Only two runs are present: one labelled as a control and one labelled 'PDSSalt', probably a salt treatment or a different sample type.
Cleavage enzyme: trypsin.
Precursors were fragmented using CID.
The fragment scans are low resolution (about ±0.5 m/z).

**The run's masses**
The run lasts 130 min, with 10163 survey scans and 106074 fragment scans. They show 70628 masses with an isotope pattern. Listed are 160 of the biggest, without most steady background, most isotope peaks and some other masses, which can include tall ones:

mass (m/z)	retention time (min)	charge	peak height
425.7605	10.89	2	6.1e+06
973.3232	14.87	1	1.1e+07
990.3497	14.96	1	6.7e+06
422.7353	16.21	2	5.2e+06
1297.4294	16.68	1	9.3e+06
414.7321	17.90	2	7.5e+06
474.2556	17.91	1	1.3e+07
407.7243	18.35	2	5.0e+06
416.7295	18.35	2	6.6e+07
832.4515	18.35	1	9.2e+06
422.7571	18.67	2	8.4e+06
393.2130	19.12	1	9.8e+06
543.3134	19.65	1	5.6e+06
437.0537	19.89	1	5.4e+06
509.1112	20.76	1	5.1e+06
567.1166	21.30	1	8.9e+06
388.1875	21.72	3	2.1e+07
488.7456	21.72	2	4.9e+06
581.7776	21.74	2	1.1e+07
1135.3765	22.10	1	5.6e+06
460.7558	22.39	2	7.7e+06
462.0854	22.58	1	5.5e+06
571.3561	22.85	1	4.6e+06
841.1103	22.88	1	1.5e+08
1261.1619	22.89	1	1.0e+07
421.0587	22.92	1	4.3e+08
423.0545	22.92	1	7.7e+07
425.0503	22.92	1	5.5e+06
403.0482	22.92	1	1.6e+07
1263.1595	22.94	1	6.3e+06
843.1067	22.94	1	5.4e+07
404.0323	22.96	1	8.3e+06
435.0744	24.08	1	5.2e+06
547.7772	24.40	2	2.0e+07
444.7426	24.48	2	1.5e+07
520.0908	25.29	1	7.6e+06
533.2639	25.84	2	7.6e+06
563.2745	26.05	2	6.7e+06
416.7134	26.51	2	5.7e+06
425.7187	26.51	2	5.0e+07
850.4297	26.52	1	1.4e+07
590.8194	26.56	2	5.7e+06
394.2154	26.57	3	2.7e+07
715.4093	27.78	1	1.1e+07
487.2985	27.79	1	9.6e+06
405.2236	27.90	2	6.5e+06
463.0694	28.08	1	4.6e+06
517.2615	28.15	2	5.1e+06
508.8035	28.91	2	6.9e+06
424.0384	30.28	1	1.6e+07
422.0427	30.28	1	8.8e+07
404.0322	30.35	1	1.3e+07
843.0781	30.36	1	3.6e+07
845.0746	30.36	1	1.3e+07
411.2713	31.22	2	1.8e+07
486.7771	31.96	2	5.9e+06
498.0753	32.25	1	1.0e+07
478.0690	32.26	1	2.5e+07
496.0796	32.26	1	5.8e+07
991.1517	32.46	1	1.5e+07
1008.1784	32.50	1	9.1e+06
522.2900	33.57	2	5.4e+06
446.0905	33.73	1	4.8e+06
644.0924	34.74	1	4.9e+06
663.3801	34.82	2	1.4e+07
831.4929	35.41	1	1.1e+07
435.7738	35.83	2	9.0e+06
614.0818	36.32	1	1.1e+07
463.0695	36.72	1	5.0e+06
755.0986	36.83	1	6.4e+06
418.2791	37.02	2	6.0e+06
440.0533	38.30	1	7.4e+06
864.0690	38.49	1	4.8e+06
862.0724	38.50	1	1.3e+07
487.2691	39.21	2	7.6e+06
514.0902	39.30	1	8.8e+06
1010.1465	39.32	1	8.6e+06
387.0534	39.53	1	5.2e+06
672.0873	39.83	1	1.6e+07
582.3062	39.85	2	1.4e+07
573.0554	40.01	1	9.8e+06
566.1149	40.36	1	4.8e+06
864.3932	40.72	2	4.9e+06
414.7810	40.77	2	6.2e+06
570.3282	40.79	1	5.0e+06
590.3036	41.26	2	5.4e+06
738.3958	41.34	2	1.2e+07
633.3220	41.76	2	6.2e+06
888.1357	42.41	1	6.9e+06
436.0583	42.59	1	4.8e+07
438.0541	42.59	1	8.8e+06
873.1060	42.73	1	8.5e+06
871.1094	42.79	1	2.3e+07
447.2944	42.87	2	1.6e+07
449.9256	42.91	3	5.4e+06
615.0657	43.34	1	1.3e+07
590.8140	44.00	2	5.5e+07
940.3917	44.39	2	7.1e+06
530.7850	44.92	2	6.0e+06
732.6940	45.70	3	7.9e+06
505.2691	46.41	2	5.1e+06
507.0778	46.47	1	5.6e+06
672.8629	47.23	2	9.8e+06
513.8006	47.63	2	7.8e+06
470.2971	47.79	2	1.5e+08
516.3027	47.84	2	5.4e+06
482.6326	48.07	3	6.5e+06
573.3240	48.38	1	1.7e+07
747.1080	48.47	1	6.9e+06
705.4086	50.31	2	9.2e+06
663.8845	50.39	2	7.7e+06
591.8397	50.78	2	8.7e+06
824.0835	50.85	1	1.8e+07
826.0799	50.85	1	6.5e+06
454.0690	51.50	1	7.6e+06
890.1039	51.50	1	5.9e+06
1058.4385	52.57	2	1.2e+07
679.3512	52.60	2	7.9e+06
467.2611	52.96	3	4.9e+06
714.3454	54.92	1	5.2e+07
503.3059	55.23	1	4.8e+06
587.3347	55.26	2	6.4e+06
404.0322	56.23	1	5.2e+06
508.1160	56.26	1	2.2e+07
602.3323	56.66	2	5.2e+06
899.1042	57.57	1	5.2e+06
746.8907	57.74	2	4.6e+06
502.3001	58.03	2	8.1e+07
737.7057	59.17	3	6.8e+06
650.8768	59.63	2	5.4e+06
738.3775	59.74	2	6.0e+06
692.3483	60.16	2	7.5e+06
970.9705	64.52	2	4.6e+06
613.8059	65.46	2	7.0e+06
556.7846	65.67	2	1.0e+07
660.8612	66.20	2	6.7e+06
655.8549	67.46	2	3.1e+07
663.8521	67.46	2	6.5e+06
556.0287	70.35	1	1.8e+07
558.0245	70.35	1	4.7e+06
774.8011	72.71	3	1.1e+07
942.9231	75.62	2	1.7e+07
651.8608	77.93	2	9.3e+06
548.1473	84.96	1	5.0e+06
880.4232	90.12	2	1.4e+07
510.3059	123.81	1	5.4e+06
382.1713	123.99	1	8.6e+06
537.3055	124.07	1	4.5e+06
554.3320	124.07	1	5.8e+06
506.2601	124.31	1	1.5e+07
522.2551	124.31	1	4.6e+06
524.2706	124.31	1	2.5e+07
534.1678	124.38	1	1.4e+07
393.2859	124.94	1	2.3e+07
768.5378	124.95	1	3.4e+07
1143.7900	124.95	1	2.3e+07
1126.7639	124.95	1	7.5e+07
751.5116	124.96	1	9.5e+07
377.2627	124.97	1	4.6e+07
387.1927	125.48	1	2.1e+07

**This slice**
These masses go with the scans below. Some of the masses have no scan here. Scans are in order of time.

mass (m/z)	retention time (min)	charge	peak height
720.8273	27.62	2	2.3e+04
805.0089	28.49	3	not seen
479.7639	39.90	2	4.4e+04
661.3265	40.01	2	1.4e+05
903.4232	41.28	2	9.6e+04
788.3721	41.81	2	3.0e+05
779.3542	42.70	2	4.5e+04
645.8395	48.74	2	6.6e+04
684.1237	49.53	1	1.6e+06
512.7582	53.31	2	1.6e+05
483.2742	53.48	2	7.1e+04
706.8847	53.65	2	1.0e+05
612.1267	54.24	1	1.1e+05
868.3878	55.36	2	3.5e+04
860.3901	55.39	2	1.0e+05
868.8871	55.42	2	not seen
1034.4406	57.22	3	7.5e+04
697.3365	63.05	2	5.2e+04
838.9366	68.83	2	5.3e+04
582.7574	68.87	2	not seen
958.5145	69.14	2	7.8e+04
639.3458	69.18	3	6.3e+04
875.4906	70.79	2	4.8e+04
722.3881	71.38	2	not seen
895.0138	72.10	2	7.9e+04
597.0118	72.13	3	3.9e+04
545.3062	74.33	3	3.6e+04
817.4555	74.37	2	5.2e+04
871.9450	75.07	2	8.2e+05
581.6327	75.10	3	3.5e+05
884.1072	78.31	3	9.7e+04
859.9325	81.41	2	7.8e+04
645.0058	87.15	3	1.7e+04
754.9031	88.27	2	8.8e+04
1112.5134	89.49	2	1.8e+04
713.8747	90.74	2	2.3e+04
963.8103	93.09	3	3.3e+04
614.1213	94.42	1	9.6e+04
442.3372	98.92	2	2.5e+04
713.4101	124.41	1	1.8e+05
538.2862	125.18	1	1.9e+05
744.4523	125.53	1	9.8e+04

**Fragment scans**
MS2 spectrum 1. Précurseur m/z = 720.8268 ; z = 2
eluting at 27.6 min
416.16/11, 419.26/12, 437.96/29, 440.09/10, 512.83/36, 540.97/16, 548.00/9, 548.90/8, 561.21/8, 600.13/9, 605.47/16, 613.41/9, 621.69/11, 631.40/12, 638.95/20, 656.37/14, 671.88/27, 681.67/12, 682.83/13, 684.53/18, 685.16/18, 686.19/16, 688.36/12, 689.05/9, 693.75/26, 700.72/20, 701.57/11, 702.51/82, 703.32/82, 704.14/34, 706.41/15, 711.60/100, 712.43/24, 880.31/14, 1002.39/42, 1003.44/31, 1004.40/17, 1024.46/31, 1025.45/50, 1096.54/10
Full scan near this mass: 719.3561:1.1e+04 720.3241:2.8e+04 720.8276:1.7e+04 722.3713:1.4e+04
Fragment matches: y3 419.26, y5 605.47, y6 706.41, y8 880.31, y10 1096.54, y12^2 656.37, y6-H2O 688.36, parent-H2O^2 711.60
What it could be:
- QSQTDSSTDAMIR at M+1	confident, 99%

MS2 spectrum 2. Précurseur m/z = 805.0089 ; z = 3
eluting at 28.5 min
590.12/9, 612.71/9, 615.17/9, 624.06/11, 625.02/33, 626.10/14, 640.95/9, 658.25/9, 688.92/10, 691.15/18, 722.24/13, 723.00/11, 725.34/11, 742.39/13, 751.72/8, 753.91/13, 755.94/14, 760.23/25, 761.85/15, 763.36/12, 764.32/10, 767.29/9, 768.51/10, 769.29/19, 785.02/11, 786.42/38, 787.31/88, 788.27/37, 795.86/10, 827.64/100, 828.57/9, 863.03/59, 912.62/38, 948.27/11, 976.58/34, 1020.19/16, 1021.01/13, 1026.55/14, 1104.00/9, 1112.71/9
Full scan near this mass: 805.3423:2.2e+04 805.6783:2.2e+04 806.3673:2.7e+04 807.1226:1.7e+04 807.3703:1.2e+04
Fragment matches: y13^2 691.15, y16^2 827.64, y17^2 863.03, y18^2 912.62, y19^2 948.27, y20^2 976.58, y21^2 1020.19, b7 590.12, b9 760.23, b9-H2O or y23^3 742.39
What it could be:
- STDASGAVAGSQDDSSSAEGHTYGR	probable, 90%

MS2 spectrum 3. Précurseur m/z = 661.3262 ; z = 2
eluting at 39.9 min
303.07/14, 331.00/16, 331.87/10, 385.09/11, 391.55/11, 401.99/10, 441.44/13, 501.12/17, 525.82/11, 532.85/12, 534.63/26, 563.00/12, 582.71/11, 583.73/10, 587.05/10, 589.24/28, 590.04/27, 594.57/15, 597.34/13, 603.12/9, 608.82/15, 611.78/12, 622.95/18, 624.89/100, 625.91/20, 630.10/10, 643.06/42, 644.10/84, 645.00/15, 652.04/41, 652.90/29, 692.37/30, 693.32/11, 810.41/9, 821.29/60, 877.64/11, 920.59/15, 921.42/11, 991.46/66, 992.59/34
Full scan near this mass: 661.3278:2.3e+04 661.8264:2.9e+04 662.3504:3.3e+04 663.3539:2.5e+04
Fragment matches: y6 692.37, y7 821.29, y8 920.59, y9 991.46, b3 331.00, b4 401.99, b5 501.12, b6 630.10, a3 303.07, parent-H2O^2 652.04, y6+i 693.32, y8+i 921.42, y9+i 992.59
What it could be:
- C(+57.02)GIAVEPSYPTK	probable, 90%

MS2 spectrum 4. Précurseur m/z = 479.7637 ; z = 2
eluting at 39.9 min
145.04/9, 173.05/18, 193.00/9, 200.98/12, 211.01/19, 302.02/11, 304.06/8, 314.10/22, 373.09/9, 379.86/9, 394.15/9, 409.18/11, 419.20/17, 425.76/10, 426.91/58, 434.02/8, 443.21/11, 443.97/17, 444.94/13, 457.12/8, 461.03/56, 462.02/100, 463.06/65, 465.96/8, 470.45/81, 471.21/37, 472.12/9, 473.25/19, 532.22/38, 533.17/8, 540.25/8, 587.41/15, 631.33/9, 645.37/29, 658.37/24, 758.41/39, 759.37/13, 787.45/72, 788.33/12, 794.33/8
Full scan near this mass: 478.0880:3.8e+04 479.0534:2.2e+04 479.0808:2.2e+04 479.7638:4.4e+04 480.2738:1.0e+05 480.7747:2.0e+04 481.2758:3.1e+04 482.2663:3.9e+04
Fragment matches: y2 304.06, y3 419.20, y4 532.22, y5 645.37, y6 758.41, y6^2 379.86, b2 200.98, b3 314.10, b5 540.25, b4-H2O 409.18, a2 173.05, parent-H2O^2 470.45, y4+i 533.17, y6+i 759.37
What it could be:
- AELILDER	confident, 99%

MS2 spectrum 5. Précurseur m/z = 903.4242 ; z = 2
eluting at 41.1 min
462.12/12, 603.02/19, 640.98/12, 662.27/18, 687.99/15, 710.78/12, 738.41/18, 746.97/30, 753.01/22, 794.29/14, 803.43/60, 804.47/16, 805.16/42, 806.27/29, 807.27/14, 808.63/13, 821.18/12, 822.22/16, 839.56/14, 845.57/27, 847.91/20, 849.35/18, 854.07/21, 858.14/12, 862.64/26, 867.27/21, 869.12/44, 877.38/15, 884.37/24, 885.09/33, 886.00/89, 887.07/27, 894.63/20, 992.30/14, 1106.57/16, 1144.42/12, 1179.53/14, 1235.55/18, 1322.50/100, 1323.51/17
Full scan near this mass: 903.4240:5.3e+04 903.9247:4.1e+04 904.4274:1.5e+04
Fragment matches: y4 462.12, y6 662.27, y9 877.38, y10 992.30, y11 1106.57, y12 1235.55, y13 1322.50, y15^2 746.97, y16^2 803.43, b12 1144.42, parent-H2O^2 894.63, y13+i 1323.51
What it could be:
- AEIGISENDAGSAESVEK	confident, 99%

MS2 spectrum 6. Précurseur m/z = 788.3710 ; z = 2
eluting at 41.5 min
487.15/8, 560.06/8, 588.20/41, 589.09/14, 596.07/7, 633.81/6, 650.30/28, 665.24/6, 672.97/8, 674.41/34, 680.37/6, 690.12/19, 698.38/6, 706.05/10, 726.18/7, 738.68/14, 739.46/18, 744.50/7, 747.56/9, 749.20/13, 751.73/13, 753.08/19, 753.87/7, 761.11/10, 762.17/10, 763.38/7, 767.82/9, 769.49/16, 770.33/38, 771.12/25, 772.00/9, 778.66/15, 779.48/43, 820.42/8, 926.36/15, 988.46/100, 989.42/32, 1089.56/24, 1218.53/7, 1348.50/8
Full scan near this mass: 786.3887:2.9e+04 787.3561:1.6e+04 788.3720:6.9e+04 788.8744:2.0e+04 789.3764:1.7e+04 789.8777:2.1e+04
Fragment matches: y6 650.30, y7 749.20, y8 820.42, y10 988.46, y11 1089.56, y12 1218.53, y13^2 674.41, b4 487.15, b5 588.20, b9 926.36, y13-H2O^2 665.24, parent-H2O^2 779.48, b5+i 589.09, y10+i 989.42
What it could be:
- DIEETPAAVTDASEK	confident, 99%

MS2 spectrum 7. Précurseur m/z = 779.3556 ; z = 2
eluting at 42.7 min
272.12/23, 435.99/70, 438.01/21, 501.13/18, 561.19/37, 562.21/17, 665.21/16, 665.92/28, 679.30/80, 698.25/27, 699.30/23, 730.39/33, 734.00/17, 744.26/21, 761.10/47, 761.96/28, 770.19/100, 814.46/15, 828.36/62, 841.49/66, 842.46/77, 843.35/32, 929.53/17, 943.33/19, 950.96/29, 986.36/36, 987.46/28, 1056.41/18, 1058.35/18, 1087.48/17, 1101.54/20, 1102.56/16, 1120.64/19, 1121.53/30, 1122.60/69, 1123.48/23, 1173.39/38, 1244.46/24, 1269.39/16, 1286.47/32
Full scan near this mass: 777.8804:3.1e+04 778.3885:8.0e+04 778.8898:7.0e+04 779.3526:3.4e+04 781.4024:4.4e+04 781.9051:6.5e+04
Fragment matches: y2 272.12, y8 828.36, y9 943.33, y10 1058.35, y11 1173.39, y12 1244.46, y13^2 679.30, b7 730.39, b13 1286.47, parent-H2O^2 770.19
What it could be:
- SLLADDDPSDDAAPR	confident, 99%

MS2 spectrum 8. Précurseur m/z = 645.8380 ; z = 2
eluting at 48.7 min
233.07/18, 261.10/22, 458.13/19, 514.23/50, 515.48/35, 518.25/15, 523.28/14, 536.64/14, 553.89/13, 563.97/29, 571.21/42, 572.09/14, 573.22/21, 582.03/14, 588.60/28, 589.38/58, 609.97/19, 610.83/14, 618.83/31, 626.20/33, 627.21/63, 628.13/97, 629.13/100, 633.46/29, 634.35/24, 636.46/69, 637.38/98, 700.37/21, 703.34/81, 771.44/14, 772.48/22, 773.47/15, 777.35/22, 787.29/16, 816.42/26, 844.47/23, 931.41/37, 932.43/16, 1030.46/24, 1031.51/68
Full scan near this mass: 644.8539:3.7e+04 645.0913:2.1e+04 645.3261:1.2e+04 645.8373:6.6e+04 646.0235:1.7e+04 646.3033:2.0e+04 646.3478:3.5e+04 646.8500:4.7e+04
Fragment matches: y4 514.23, y5 629.13, y6 700.37, y7 787.29, y8 844.47, y9 931.41, y10 1030.46, b2 261.10, b8 777.35, b6-H2O 573.22, a2 233.07, parent-H2O^2 636.46, y9+i 932.43
What it could be:
- FLVSGSADPELR	confident, 99%

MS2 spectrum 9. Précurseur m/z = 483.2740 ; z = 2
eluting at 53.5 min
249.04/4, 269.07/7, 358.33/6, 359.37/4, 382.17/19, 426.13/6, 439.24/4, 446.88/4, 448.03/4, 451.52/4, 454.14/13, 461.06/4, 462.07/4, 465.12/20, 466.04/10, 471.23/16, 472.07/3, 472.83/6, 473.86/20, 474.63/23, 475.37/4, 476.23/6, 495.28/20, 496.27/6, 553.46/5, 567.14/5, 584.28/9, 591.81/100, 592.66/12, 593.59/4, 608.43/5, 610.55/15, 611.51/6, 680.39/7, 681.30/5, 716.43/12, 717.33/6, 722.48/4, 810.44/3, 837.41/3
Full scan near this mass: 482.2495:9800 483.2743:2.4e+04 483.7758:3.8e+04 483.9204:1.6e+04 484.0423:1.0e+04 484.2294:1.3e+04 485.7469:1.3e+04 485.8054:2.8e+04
Fragment matches: y2 269.07, y3 382.17, y4 495.28, y5 608.43, y6 722.48, y7 837.41, b5 471.23, b6 584.28, b8 810.44, b5-NH3 454.14, b7-NH3 680.39, b5+i 472.07, y4+i 496.27
What it could be:
- AGDNLLLLH	confident, 99%

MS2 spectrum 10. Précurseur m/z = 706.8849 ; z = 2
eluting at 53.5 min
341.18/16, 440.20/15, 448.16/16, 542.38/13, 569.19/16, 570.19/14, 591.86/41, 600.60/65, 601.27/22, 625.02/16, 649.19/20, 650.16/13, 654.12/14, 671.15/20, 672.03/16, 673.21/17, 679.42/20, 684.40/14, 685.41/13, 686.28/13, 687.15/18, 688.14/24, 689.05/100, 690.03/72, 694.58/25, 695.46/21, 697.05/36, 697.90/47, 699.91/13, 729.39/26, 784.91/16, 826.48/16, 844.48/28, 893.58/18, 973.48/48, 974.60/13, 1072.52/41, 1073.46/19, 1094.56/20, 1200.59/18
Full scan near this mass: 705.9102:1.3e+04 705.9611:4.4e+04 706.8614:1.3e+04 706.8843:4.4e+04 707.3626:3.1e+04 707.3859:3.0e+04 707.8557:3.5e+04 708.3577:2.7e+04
Fragment matches: y4 448.16, y7 729.39, y8 844.48, y9 973.48, y10 1072.52, y11 1200.59, y11^2 600.60, b3 341.18, b4 440.20, b5 569.19, b6 684.40, b10 1094.56, y11-H2O^2 591.86, parent-H2O^2 697.90, y9+i 974.60, y10+i 1073.46
What it could be:
- LVQVEDPLAEATK	confident, 99%

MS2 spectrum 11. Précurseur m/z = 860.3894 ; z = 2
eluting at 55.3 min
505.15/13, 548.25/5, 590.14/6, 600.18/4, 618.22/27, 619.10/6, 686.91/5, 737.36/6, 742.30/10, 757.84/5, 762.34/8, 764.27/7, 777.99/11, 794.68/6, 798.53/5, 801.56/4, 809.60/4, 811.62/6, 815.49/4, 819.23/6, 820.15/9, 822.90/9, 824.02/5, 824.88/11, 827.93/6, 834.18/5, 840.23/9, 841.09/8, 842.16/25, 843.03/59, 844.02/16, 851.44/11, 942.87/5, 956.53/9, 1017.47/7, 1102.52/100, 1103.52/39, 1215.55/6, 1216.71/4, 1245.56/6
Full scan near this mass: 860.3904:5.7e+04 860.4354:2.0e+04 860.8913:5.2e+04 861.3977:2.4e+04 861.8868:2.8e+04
Fragment matches: y5 548.25, y7 764.27, y11 1102.52, y14^2 737.36, b4 505.15, b5 618.22, b9 956.53, b5-H2O 600.18, a5 590.14, parent-H2O^2 851.44, b5+i 619.10, y11+i 1103.52
What it could be:
- DMEEIPAAVTDASENK	probable, 90%

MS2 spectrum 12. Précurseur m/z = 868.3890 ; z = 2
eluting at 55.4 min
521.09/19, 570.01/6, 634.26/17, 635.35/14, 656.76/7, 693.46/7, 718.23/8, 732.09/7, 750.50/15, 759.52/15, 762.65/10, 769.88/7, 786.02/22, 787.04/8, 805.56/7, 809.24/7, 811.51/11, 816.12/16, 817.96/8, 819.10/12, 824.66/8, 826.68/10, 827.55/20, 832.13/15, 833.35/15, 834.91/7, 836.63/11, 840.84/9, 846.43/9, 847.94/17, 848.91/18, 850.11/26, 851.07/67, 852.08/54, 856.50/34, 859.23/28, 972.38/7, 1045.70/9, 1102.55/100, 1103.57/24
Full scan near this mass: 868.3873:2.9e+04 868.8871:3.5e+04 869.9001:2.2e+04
Relative to scan 11, the neutral mass is about 16.00 Da heavier. Recurring here: that scan's y11. Shifted by that mass: that scan's b4 to 521.09, b5 to 634.26, b9 to 972.38.
Fragment matches: y11 1102.55, b4 521.09, b5 634.26, b9 972.38, y8-NH3 846.43, parent-H2O^2 859.23, y11+i 1103.57
What it could be:
- DM(+15.99)EEIPAAVTDASENK	possible, 60%

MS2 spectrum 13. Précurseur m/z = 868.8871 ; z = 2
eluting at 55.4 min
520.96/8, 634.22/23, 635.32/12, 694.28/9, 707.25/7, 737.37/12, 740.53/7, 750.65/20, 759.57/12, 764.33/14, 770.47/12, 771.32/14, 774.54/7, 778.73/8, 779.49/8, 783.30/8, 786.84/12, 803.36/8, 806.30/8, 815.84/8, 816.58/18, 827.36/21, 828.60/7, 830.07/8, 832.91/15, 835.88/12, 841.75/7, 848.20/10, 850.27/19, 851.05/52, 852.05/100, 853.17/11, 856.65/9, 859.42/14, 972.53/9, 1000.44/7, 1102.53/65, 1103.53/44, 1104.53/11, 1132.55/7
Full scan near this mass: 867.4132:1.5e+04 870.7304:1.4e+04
Fragment matches: y7 764.33, y11 1102.53, y14^2 737.37, b4 520.96, b5 634.22, b9 972.53, parent-H2O^2 859.42, b5+i 635.32, y11+i 1103.53
What it could be:
- DM(+15.99)EEIPAAVTDASENK at M+1	unlikely, 35%

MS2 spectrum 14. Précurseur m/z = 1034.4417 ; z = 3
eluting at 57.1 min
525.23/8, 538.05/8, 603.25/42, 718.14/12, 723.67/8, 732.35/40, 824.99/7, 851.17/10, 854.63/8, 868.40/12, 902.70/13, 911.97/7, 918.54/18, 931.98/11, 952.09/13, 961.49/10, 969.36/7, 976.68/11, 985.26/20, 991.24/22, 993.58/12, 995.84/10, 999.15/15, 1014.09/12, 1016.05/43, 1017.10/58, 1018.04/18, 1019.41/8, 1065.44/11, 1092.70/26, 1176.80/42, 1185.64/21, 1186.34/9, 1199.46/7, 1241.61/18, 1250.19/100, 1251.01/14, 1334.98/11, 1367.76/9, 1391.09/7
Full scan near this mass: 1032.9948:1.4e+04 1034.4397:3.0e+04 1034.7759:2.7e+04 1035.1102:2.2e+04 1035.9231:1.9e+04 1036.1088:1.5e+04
Fragment matches: y5 603.25, y6 732.35, y8 918.54, y9 1065.44, y18^2 969.36, b12^2 718.14, b15^2 868.40, b17^2 961.49, b18^2 1019.41, b19^2 1092.70, b21^2 1185.64, b22^2 1250.19, y17-H2O^2 931.98, b21-H2O^2 1176.80
What it could be:
- NRDLDEEYEGNVEATGEDFSVEPSDER	probable, 90%

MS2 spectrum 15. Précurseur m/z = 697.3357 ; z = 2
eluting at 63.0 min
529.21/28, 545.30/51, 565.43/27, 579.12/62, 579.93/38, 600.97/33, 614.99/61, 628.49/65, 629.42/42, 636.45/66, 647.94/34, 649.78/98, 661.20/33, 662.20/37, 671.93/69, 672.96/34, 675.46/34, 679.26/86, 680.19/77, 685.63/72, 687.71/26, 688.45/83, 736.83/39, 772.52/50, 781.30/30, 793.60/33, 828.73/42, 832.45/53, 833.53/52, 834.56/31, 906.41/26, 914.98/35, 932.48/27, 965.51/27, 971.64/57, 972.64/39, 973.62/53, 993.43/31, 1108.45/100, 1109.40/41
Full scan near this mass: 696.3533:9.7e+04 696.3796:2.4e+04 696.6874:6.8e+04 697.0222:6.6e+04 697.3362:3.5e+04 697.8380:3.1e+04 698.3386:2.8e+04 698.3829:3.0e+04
Fragment matches: y5 579.12, y8 906.41, y9 993.43, y10 1108.45, y11^2 647.94, parent-H2O^2 688.45, y10+i 1109.40
What it could be:
- VWDSDVITEAMK	probable, 90%

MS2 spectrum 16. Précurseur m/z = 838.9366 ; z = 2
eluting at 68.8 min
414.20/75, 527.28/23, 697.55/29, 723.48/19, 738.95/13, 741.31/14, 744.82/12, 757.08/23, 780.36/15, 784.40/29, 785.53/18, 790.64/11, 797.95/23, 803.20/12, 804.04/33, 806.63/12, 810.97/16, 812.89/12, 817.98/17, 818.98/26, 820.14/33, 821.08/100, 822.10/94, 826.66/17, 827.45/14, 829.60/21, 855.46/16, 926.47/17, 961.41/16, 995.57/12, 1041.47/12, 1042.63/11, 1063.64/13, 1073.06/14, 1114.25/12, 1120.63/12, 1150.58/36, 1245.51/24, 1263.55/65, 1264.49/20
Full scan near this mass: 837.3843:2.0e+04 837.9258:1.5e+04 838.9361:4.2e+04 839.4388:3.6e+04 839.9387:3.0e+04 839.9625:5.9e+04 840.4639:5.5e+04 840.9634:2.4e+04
Fragment matches: y4 414.20, y5 527.28, y8 784.40, y9 855.46, y10 926.47, y11 1041.47, y15^2 738.95, b12 1150.58, b13 1263.55, b13-H2O 1245.51, y8+i 785.53, b13+i 1264.49
What it could be:
- ISGAC(+57.02)FDAASGIIPGLK	confident, 99%

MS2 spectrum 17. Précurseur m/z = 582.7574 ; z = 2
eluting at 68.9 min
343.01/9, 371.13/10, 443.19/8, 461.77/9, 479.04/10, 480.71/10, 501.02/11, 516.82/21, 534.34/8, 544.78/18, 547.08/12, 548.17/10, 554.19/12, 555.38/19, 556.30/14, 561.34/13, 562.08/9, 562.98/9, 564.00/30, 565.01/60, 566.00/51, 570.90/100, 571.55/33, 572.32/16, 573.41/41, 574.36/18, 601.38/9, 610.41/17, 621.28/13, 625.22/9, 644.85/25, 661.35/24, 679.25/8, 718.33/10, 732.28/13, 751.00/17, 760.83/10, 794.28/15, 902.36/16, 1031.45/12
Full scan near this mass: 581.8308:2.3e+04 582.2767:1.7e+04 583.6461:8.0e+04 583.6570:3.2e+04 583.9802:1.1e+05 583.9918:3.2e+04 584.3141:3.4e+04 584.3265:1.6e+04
Fragment matches: y5 564.00, y6 679.25, y7 794.28, b4 371.13, b6 601.38, b7 732.28, b9 902.36, b10 1031.45, parent-H2O^2 573.41
What it could be:
- SGLIDDMGIED	confident, 99%

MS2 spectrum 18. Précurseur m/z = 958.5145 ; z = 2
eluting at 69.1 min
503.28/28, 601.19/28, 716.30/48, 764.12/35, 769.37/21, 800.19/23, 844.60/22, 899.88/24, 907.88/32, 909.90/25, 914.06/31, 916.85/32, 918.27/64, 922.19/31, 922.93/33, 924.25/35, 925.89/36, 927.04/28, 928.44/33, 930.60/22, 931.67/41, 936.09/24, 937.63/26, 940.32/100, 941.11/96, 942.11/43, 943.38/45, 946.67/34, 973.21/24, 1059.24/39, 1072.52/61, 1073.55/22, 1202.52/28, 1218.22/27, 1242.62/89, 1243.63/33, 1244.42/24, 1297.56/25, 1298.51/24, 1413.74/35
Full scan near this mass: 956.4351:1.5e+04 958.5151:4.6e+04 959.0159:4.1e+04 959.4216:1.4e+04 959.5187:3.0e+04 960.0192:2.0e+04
Fragment matches: y4 503.28, y6 716.30, y8 943.38, y9 1072.52, y11 1242.62, y17^2 922.93, b14 1413.74, b13-NH3 1297.56, y9+i 1073.55, y11+i 1243.63, b13-NH3+i 1298.51
What it could be:
- APFTSGLGLENINVVTQR	probable, 90%

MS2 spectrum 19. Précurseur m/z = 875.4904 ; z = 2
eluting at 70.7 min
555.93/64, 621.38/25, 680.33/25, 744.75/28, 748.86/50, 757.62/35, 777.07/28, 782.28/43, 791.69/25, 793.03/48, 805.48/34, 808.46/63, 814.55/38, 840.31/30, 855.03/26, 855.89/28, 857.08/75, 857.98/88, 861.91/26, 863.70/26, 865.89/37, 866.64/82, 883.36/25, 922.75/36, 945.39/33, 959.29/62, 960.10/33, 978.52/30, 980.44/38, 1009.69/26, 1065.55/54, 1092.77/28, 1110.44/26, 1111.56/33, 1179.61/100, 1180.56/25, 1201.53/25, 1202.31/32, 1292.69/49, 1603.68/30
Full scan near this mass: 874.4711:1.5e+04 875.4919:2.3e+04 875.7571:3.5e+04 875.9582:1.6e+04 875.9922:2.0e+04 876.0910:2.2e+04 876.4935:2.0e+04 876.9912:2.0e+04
Fragment matches: y6 680.33, y7 808.46, y9 978.52, y10 1065.55, y11 1179.61, y12 1292.69, parent-H2O^2 866.64, y11+i 1180.56
What it could be:
- SGSLLINSGIQGYSLLK	probable, 90%

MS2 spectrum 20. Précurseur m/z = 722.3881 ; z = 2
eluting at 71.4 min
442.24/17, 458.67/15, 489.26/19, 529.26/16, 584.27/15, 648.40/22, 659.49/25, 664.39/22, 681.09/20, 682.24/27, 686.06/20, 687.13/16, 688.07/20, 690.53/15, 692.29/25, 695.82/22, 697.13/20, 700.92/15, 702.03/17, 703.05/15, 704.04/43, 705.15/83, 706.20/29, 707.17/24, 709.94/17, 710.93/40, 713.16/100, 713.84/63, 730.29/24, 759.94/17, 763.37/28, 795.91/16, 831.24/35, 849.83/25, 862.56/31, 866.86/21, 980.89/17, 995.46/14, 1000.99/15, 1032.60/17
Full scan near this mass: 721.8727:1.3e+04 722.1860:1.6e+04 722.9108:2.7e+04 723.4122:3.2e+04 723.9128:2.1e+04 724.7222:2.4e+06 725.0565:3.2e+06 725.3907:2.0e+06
Fragment matches: y5 489.26, y7 659.49, y8 730.29, b5-NH3 584.27, b6-NH3 697.13, parent-H2O^2 713.16
What it could be:
- QDLEDIAAVALASK	possible, 60%

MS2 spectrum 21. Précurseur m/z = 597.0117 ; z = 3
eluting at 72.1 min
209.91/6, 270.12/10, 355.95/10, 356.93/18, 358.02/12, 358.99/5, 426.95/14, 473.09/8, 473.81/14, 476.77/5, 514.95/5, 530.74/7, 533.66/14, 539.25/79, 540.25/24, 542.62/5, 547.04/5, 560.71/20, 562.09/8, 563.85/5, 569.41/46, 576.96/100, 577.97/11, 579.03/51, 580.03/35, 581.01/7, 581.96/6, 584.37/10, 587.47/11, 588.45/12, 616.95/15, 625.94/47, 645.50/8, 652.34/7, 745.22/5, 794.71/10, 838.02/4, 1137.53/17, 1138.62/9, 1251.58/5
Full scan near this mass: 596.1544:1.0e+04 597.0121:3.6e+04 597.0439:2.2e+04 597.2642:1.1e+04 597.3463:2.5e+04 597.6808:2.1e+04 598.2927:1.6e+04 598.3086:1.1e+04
Fragment matches: y5 539.25, y5^2 270.12, y6 652.34, y8^2 426.95, y9^2 476.77, y12^2 645.50, b10^2 533.66, b11 1137.53, b11^2 569.41, b12^2 625.94, b12-H2O^2 616.95, b11-H2O^2 or b11-NH3^2 560.71, y5+i 540.25, b11+i 1138.62
What it could be:
- ELTGVQPLVEALPPVAR	probable, 90%

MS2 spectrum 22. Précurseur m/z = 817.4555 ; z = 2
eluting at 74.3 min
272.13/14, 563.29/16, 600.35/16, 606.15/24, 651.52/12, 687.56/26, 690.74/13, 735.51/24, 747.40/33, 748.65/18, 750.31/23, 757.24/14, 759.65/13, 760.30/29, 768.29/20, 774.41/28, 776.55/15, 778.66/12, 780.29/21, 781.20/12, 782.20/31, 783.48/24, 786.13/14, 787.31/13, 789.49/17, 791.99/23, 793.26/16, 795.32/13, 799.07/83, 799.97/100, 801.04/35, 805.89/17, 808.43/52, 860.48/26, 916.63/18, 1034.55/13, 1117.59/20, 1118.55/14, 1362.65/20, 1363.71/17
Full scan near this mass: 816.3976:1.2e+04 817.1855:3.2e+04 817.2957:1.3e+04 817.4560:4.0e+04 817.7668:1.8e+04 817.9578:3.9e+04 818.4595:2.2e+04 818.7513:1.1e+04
Fragment matches: y2 272.13, y5 600.35, y6 747.40, y7 860.48, y13^2 687.56, b8 774.41, b10 1034.55, b13 1362.65, y10 or b11-H2O 1117.59, parent-H2O^2 808.43, b13+i 1363.71
What it could be:
- FLQGASGLLFTNLPR	probable, 90%

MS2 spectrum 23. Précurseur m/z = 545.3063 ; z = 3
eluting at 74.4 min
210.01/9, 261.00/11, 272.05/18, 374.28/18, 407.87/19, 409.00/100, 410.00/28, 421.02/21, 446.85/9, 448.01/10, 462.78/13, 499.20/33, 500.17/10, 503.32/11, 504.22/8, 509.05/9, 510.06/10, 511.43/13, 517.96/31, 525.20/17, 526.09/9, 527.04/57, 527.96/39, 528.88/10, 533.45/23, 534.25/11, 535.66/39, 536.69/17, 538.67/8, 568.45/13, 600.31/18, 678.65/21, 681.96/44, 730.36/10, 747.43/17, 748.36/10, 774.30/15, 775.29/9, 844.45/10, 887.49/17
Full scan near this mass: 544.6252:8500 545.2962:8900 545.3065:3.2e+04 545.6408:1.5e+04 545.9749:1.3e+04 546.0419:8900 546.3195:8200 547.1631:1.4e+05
The same neutral mass as scan 22, at another charge and at about the same time. The peaks in common include that scan's b8, y2, y5 and y6.
Fragment matches: y2 272.05, y4 499.20, y5 600.31, y6 747.43, y6^2 374.28, b2 261.00, b8 774.30, b9 887.49, b10^2 517.96, b11^2 568.45, b13^2 681.96, b14^2 or y6-NH3 730.36, y6+i 748.36, b8+i 775.29
What it could be:
- FLQGASGLLFTNLPR	probable, 90%

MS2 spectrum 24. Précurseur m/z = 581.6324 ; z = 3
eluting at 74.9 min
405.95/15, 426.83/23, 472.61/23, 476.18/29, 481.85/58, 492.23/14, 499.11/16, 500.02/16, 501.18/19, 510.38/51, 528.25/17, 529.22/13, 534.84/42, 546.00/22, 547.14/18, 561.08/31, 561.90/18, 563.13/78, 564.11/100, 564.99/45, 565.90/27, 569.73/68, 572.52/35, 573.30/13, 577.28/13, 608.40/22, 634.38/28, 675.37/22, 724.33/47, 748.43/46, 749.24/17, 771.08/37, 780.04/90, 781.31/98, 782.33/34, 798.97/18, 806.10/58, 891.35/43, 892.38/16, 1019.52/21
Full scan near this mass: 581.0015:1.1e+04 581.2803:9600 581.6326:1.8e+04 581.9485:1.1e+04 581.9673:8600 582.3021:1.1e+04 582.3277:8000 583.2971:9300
Fragment matches: y4 476.18, y5 577.28, y6 724.33, y7 781.31, y8^2 426.83, y10^2 534.84, y11^2 608.40, y14^2 780.04, b5 528.25, b6 675.37, b8 891.35, b9^2 481.85, b10 1019.52, b10^2 510.38, b12^2 634.38, b14^2 748.43, b15^2 798.97, b10-H2O^2 501.18, y7+i 782.33, b8+i 892.38
What it could be:
- AITEIFSEAGFTDITK	confident, 99%

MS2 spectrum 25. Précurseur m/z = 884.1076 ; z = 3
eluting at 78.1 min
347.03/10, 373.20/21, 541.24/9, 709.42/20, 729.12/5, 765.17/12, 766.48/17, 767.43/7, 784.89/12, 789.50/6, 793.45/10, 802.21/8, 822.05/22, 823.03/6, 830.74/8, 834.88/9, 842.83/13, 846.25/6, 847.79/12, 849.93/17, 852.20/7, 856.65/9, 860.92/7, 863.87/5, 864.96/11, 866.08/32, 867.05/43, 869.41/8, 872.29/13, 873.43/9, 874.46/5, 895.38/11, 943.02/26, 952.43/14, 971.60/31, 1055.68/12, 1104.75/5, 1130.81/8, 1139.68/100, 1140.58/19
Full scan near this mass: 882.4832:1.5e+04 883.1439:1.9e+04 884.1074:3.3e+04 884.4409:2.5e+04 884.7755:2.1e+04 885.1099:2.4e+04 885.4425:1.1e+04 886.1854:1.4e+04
Fragment matches: y3 373.20, y5 541.24, y7 709.42, y8 766.48, y9 895.38, y10 952.43, b13^2 729.12, b14^2 793.45, b15^2 849.93, b17^2 943.02, b18^2 971.60, b20^2 1055.68, b22^2 1139.68, b16-H2O^2 869.41, y8+i 767.43
What it could be:
- TAQEEEDLDKLLAELGEGPAPAPEK	probable, 90%

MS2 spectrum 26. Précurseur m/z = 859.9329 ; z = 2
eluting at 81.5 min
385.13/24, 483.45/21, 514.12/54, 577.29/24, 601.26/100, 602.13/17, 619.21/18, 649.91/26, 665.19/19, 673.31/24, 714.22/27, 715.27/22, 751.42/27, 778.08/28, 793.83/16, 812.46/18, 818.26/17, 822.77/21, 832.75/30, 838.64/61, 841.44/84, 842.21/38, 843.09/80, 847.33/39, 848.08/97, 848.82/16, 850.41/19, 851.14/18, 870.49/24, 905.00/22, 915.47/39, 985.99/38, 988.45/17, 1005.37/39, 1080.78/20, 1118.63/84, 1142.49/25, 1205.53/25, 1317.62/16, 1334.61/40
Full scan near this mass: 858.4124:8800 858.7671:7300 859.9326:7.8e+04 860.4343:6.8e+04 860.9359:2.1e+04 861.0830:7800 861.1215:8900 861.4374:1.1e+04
Fragment matches: y3 385.13, y4 514.12, y5 601.26, y6 714.22, y10 1142.49, b5 577.29, b9 1005.37, b10 1118.63, b11 1205.53, b12 1334.61, b6-NH3 673.31, b9-NH3 988.45, b12-NH3 1317.62, parent-H2O^2 851.14, y5+i 602.13
What it could be:
- DANFELDSLISEPLR	probable, 90%

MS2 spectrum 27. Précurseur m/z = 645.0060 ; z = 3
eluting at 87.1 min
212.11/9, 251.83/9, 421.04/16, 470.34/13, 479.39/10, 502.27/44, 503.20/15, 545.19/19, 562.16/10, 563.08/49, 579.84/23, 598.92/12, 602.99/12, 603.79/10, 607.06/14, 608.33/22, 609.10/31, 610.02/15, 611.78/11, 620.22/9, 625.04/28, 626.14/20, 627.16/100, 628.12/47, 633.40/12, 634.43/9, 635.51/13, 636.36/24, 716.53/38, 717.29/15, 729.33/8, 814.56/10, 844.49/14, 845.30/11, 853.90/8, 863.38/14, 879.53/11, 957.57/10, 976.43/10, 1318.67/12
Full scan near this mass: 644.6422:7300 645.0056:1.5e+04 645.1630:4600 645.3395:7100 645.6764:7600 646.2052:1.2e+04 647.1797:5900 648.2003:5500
Fragment matches: y4 502.27, y4^2 251.83, y6 729.33, y7 844.49, y8 957.57, y8^2 479.39, y14^2 853.90, b7 863.38, b8 976.43, b9^2 545.19, b10^2 602.99, b11 1318.67, b12^2 716.53, b14^2 814.56, y8-H2O^2 470.34, y4+i 503.20
What it could be:
- NLYQVNMILDNLPVMR	probable, 90%

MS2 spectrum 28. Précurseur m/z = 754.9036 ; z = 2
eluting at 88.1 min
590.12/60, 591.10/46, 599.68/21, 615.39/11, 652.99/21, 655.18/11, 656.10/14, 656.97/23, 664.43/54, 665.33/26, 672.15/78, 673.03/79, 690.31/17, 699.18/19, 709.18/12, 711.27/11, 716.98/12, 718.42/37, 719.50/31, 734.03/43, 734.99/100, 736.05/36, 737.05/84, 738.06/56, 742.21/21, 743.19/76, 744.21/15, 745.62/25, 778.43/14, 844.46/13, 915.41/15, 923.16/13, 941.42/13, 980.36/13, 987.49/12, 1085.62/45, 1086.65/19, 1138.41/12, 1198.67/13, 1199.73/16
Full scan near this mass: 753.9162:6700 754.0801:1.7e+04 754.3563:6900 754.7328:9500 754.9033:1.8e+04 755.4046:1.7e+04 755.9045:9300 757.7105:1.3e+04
Fragment matches: y7 778.43, y8 941.42, b9 844.46, b10 915.41, b12 1085.62, b13 1198.67, b12+i 1086.65
What it could be:
- VGSGAPVYLAAVLEY	probable, 85%

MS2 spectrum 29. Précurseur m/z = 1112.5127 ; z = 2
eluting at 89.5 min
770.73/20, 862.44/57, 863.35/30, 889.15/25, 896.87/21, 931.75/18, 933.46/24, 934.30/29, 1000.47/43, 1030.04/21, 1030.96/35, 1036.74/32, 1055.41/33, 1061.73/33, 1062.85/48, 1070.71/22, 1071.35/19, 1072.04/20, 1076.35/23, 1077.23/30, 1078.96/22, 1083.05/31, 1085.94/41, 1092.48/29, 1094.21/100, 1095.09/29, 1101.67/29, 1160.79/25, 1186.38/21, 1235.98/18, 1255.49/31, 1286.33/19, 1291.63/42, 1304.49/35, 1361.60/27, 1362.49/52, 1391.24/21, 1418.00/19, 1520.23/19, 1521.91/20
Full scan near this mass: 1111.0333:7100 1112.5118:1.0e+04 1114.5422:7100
Fragment matches: y7 862.44, y8 933.46, b12 1361.60, y7+i 863.35
What it could be:
- DDQQNSLEQTMAPIMQAFR at M+1	unlikely, 30%
- SIADC(+57.02)MIAAGYAKEC(+57.02)ATTYK	unlikely, 5%

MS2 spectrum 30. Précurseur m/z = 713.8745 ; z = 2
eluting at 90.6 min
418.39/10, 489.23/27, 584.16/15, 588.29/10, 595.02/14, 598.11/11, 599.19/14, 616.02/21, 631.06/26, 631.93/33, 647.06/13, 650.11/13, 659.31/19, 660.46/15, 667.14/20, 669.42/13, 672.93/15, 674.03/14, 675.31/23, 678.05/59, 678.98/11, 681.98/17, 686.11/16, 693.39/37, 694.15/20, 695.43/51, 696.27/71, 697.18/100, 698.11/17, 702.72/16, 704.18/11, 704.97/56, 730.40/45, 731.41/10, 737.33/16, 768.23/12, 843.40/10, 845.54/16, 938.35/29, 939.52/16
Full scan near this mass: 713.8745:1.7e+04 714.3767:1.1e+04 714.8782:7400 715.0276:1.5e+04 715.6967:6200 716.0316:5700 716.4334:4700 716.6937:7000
Fragment matches: y5 489.23, y6 588.29, y7 659.31, y8 730.40, y9 843.40, b5 584.16, b6 697.18, b7 768.23, b9 938.35, parent-H2O^2 704.97, b6+i 698.11, y8+i 731.41, b9+i 939.52
What it could be:
- (-17.03)-QDLEDIAAVALASK	probable, 90%

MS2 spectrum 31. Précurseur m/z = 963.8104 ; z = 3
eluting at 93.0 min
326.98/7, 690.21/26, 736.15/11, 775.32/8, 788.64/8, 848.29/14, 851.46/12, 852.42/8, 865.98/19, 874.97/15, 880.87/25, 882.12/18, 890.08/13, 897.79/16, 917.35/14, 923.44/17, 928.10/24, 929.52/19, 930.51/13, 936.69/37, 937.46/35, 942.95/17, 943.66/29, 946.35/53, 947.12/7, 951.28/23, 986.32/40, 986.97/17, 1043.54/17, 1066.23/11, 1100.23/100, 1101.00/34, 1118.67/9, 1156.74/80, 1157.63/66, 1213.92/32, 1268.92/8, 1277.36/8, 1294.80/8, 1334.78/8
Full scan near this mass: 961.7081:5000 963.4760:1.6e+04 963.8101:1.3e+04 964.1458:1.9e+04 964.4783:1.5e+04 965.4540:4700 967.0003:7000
Fragment matches: y17^2 986.32, y19^2 1100.23, y20^2 1156.74, y22^2 1277.36, y23^2 1334.78, b6 690.21, b8 917.35, y16-H2O^2 928.10, y15^2 or b16^2 880.87
What it could be:
- GYDQLLNLVLDEAVESEREQDDPLK at M+1	probable, 90%

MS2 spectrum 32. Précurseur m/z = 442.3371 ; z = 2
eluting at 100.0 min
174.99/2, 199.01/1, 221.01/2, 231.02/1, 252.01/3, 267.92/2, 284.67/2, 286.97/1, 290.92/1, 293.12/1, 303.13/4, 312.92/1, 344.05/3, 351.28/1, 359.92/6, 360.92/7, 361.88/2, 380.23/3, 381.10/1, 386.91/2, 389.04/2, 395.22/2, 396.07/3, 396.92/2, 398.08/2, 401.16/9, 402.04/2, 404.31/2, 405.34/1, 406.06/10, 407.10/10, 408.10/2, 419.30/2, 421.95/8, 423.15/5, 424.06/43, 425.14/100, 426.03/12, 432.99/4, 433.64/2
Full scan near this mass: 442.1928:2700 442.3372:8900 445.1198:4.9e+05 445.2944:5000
Fragment matches: no ion series assigned
What it could be: unidentified

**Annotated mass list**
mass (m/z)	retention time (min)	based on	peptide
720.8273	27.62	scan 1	QSQTDSSTDAMIR at M+1
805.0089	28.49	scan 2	STDASGAVAGSQDDSSSAEGHTYGR
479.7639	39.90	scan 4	AELILDER
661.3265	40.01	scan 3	C(+57.02)GIAVEPSYPTK
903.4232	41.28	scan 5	AEIGISENDAGSAESVEK
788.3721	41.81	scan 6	DIEETPAAVTDASEK
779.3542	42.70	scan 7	SLLADDDPSDDAAPR
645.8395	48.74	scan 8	FLVSGSADPELR
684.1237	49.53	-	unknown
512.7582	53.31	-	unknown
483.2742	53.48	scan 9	AGDNLLLLH
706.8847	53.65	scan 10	LVQVEDPLAEATK
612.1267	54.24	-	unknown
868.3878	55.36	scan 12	DM(+15.99)EEIPAAVTDASENK (uncertain)
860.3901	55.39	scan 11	DMEEIPAAVTDASENK
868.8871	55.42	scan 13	DM(+15.99)EEIPAAVTDASENK at M+1 (only a guess)
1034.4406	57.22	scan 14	NRDLDEEYEGNVEATGEDFSVEPSDER
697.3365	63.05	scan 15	VWDSDVITEAMK
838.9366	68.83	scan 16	ISGAC(+57.02)FDAASGIIPGLK
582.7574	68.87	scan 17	SGLIDDMGIED
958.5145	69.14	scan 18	APFTSGLGLENINVVTQR
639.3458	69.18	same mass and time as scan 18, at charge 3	APFTSGLGLENINVVTQR
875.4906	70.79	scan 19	SGSLLINSGIQGYSLLK
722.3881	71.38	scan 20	QDLEDIAAVALASK (uncertain)
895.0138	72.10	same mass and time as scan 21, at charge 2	ELTGVQPLVEALPPVAR
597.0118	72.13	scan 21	ELTGVQPLVEALPPVAR
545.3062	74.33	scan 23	FLQGASGLLFTNLPR
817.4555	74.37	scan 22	FLQGASGLLFTNLPR
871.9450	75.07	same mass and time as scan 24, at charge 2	AITEIFSEAGFTDITK
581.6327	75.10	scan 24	AITEIFSEAGFTDITK
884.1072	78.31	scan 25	TAQEEEDLDKLLAELGEGPAPAPEK
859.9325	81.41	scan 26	DANFELDSLISEPLR
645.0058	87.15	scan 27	NLYQVNMILDNLPVMR
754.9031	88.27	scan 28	VGSGAPVYLAAVLEY
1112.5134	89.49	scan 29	DDQQNSLEQTMAPIMQAFR at M+1 (only a guess)
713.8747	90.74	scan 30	(-17.03)-QDLEDIAAVALASK
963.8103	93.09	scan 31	GYDQLLNLVLDEAVESEREQDDPLK at M+1
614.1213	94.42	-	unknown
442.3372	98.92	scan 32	unknown
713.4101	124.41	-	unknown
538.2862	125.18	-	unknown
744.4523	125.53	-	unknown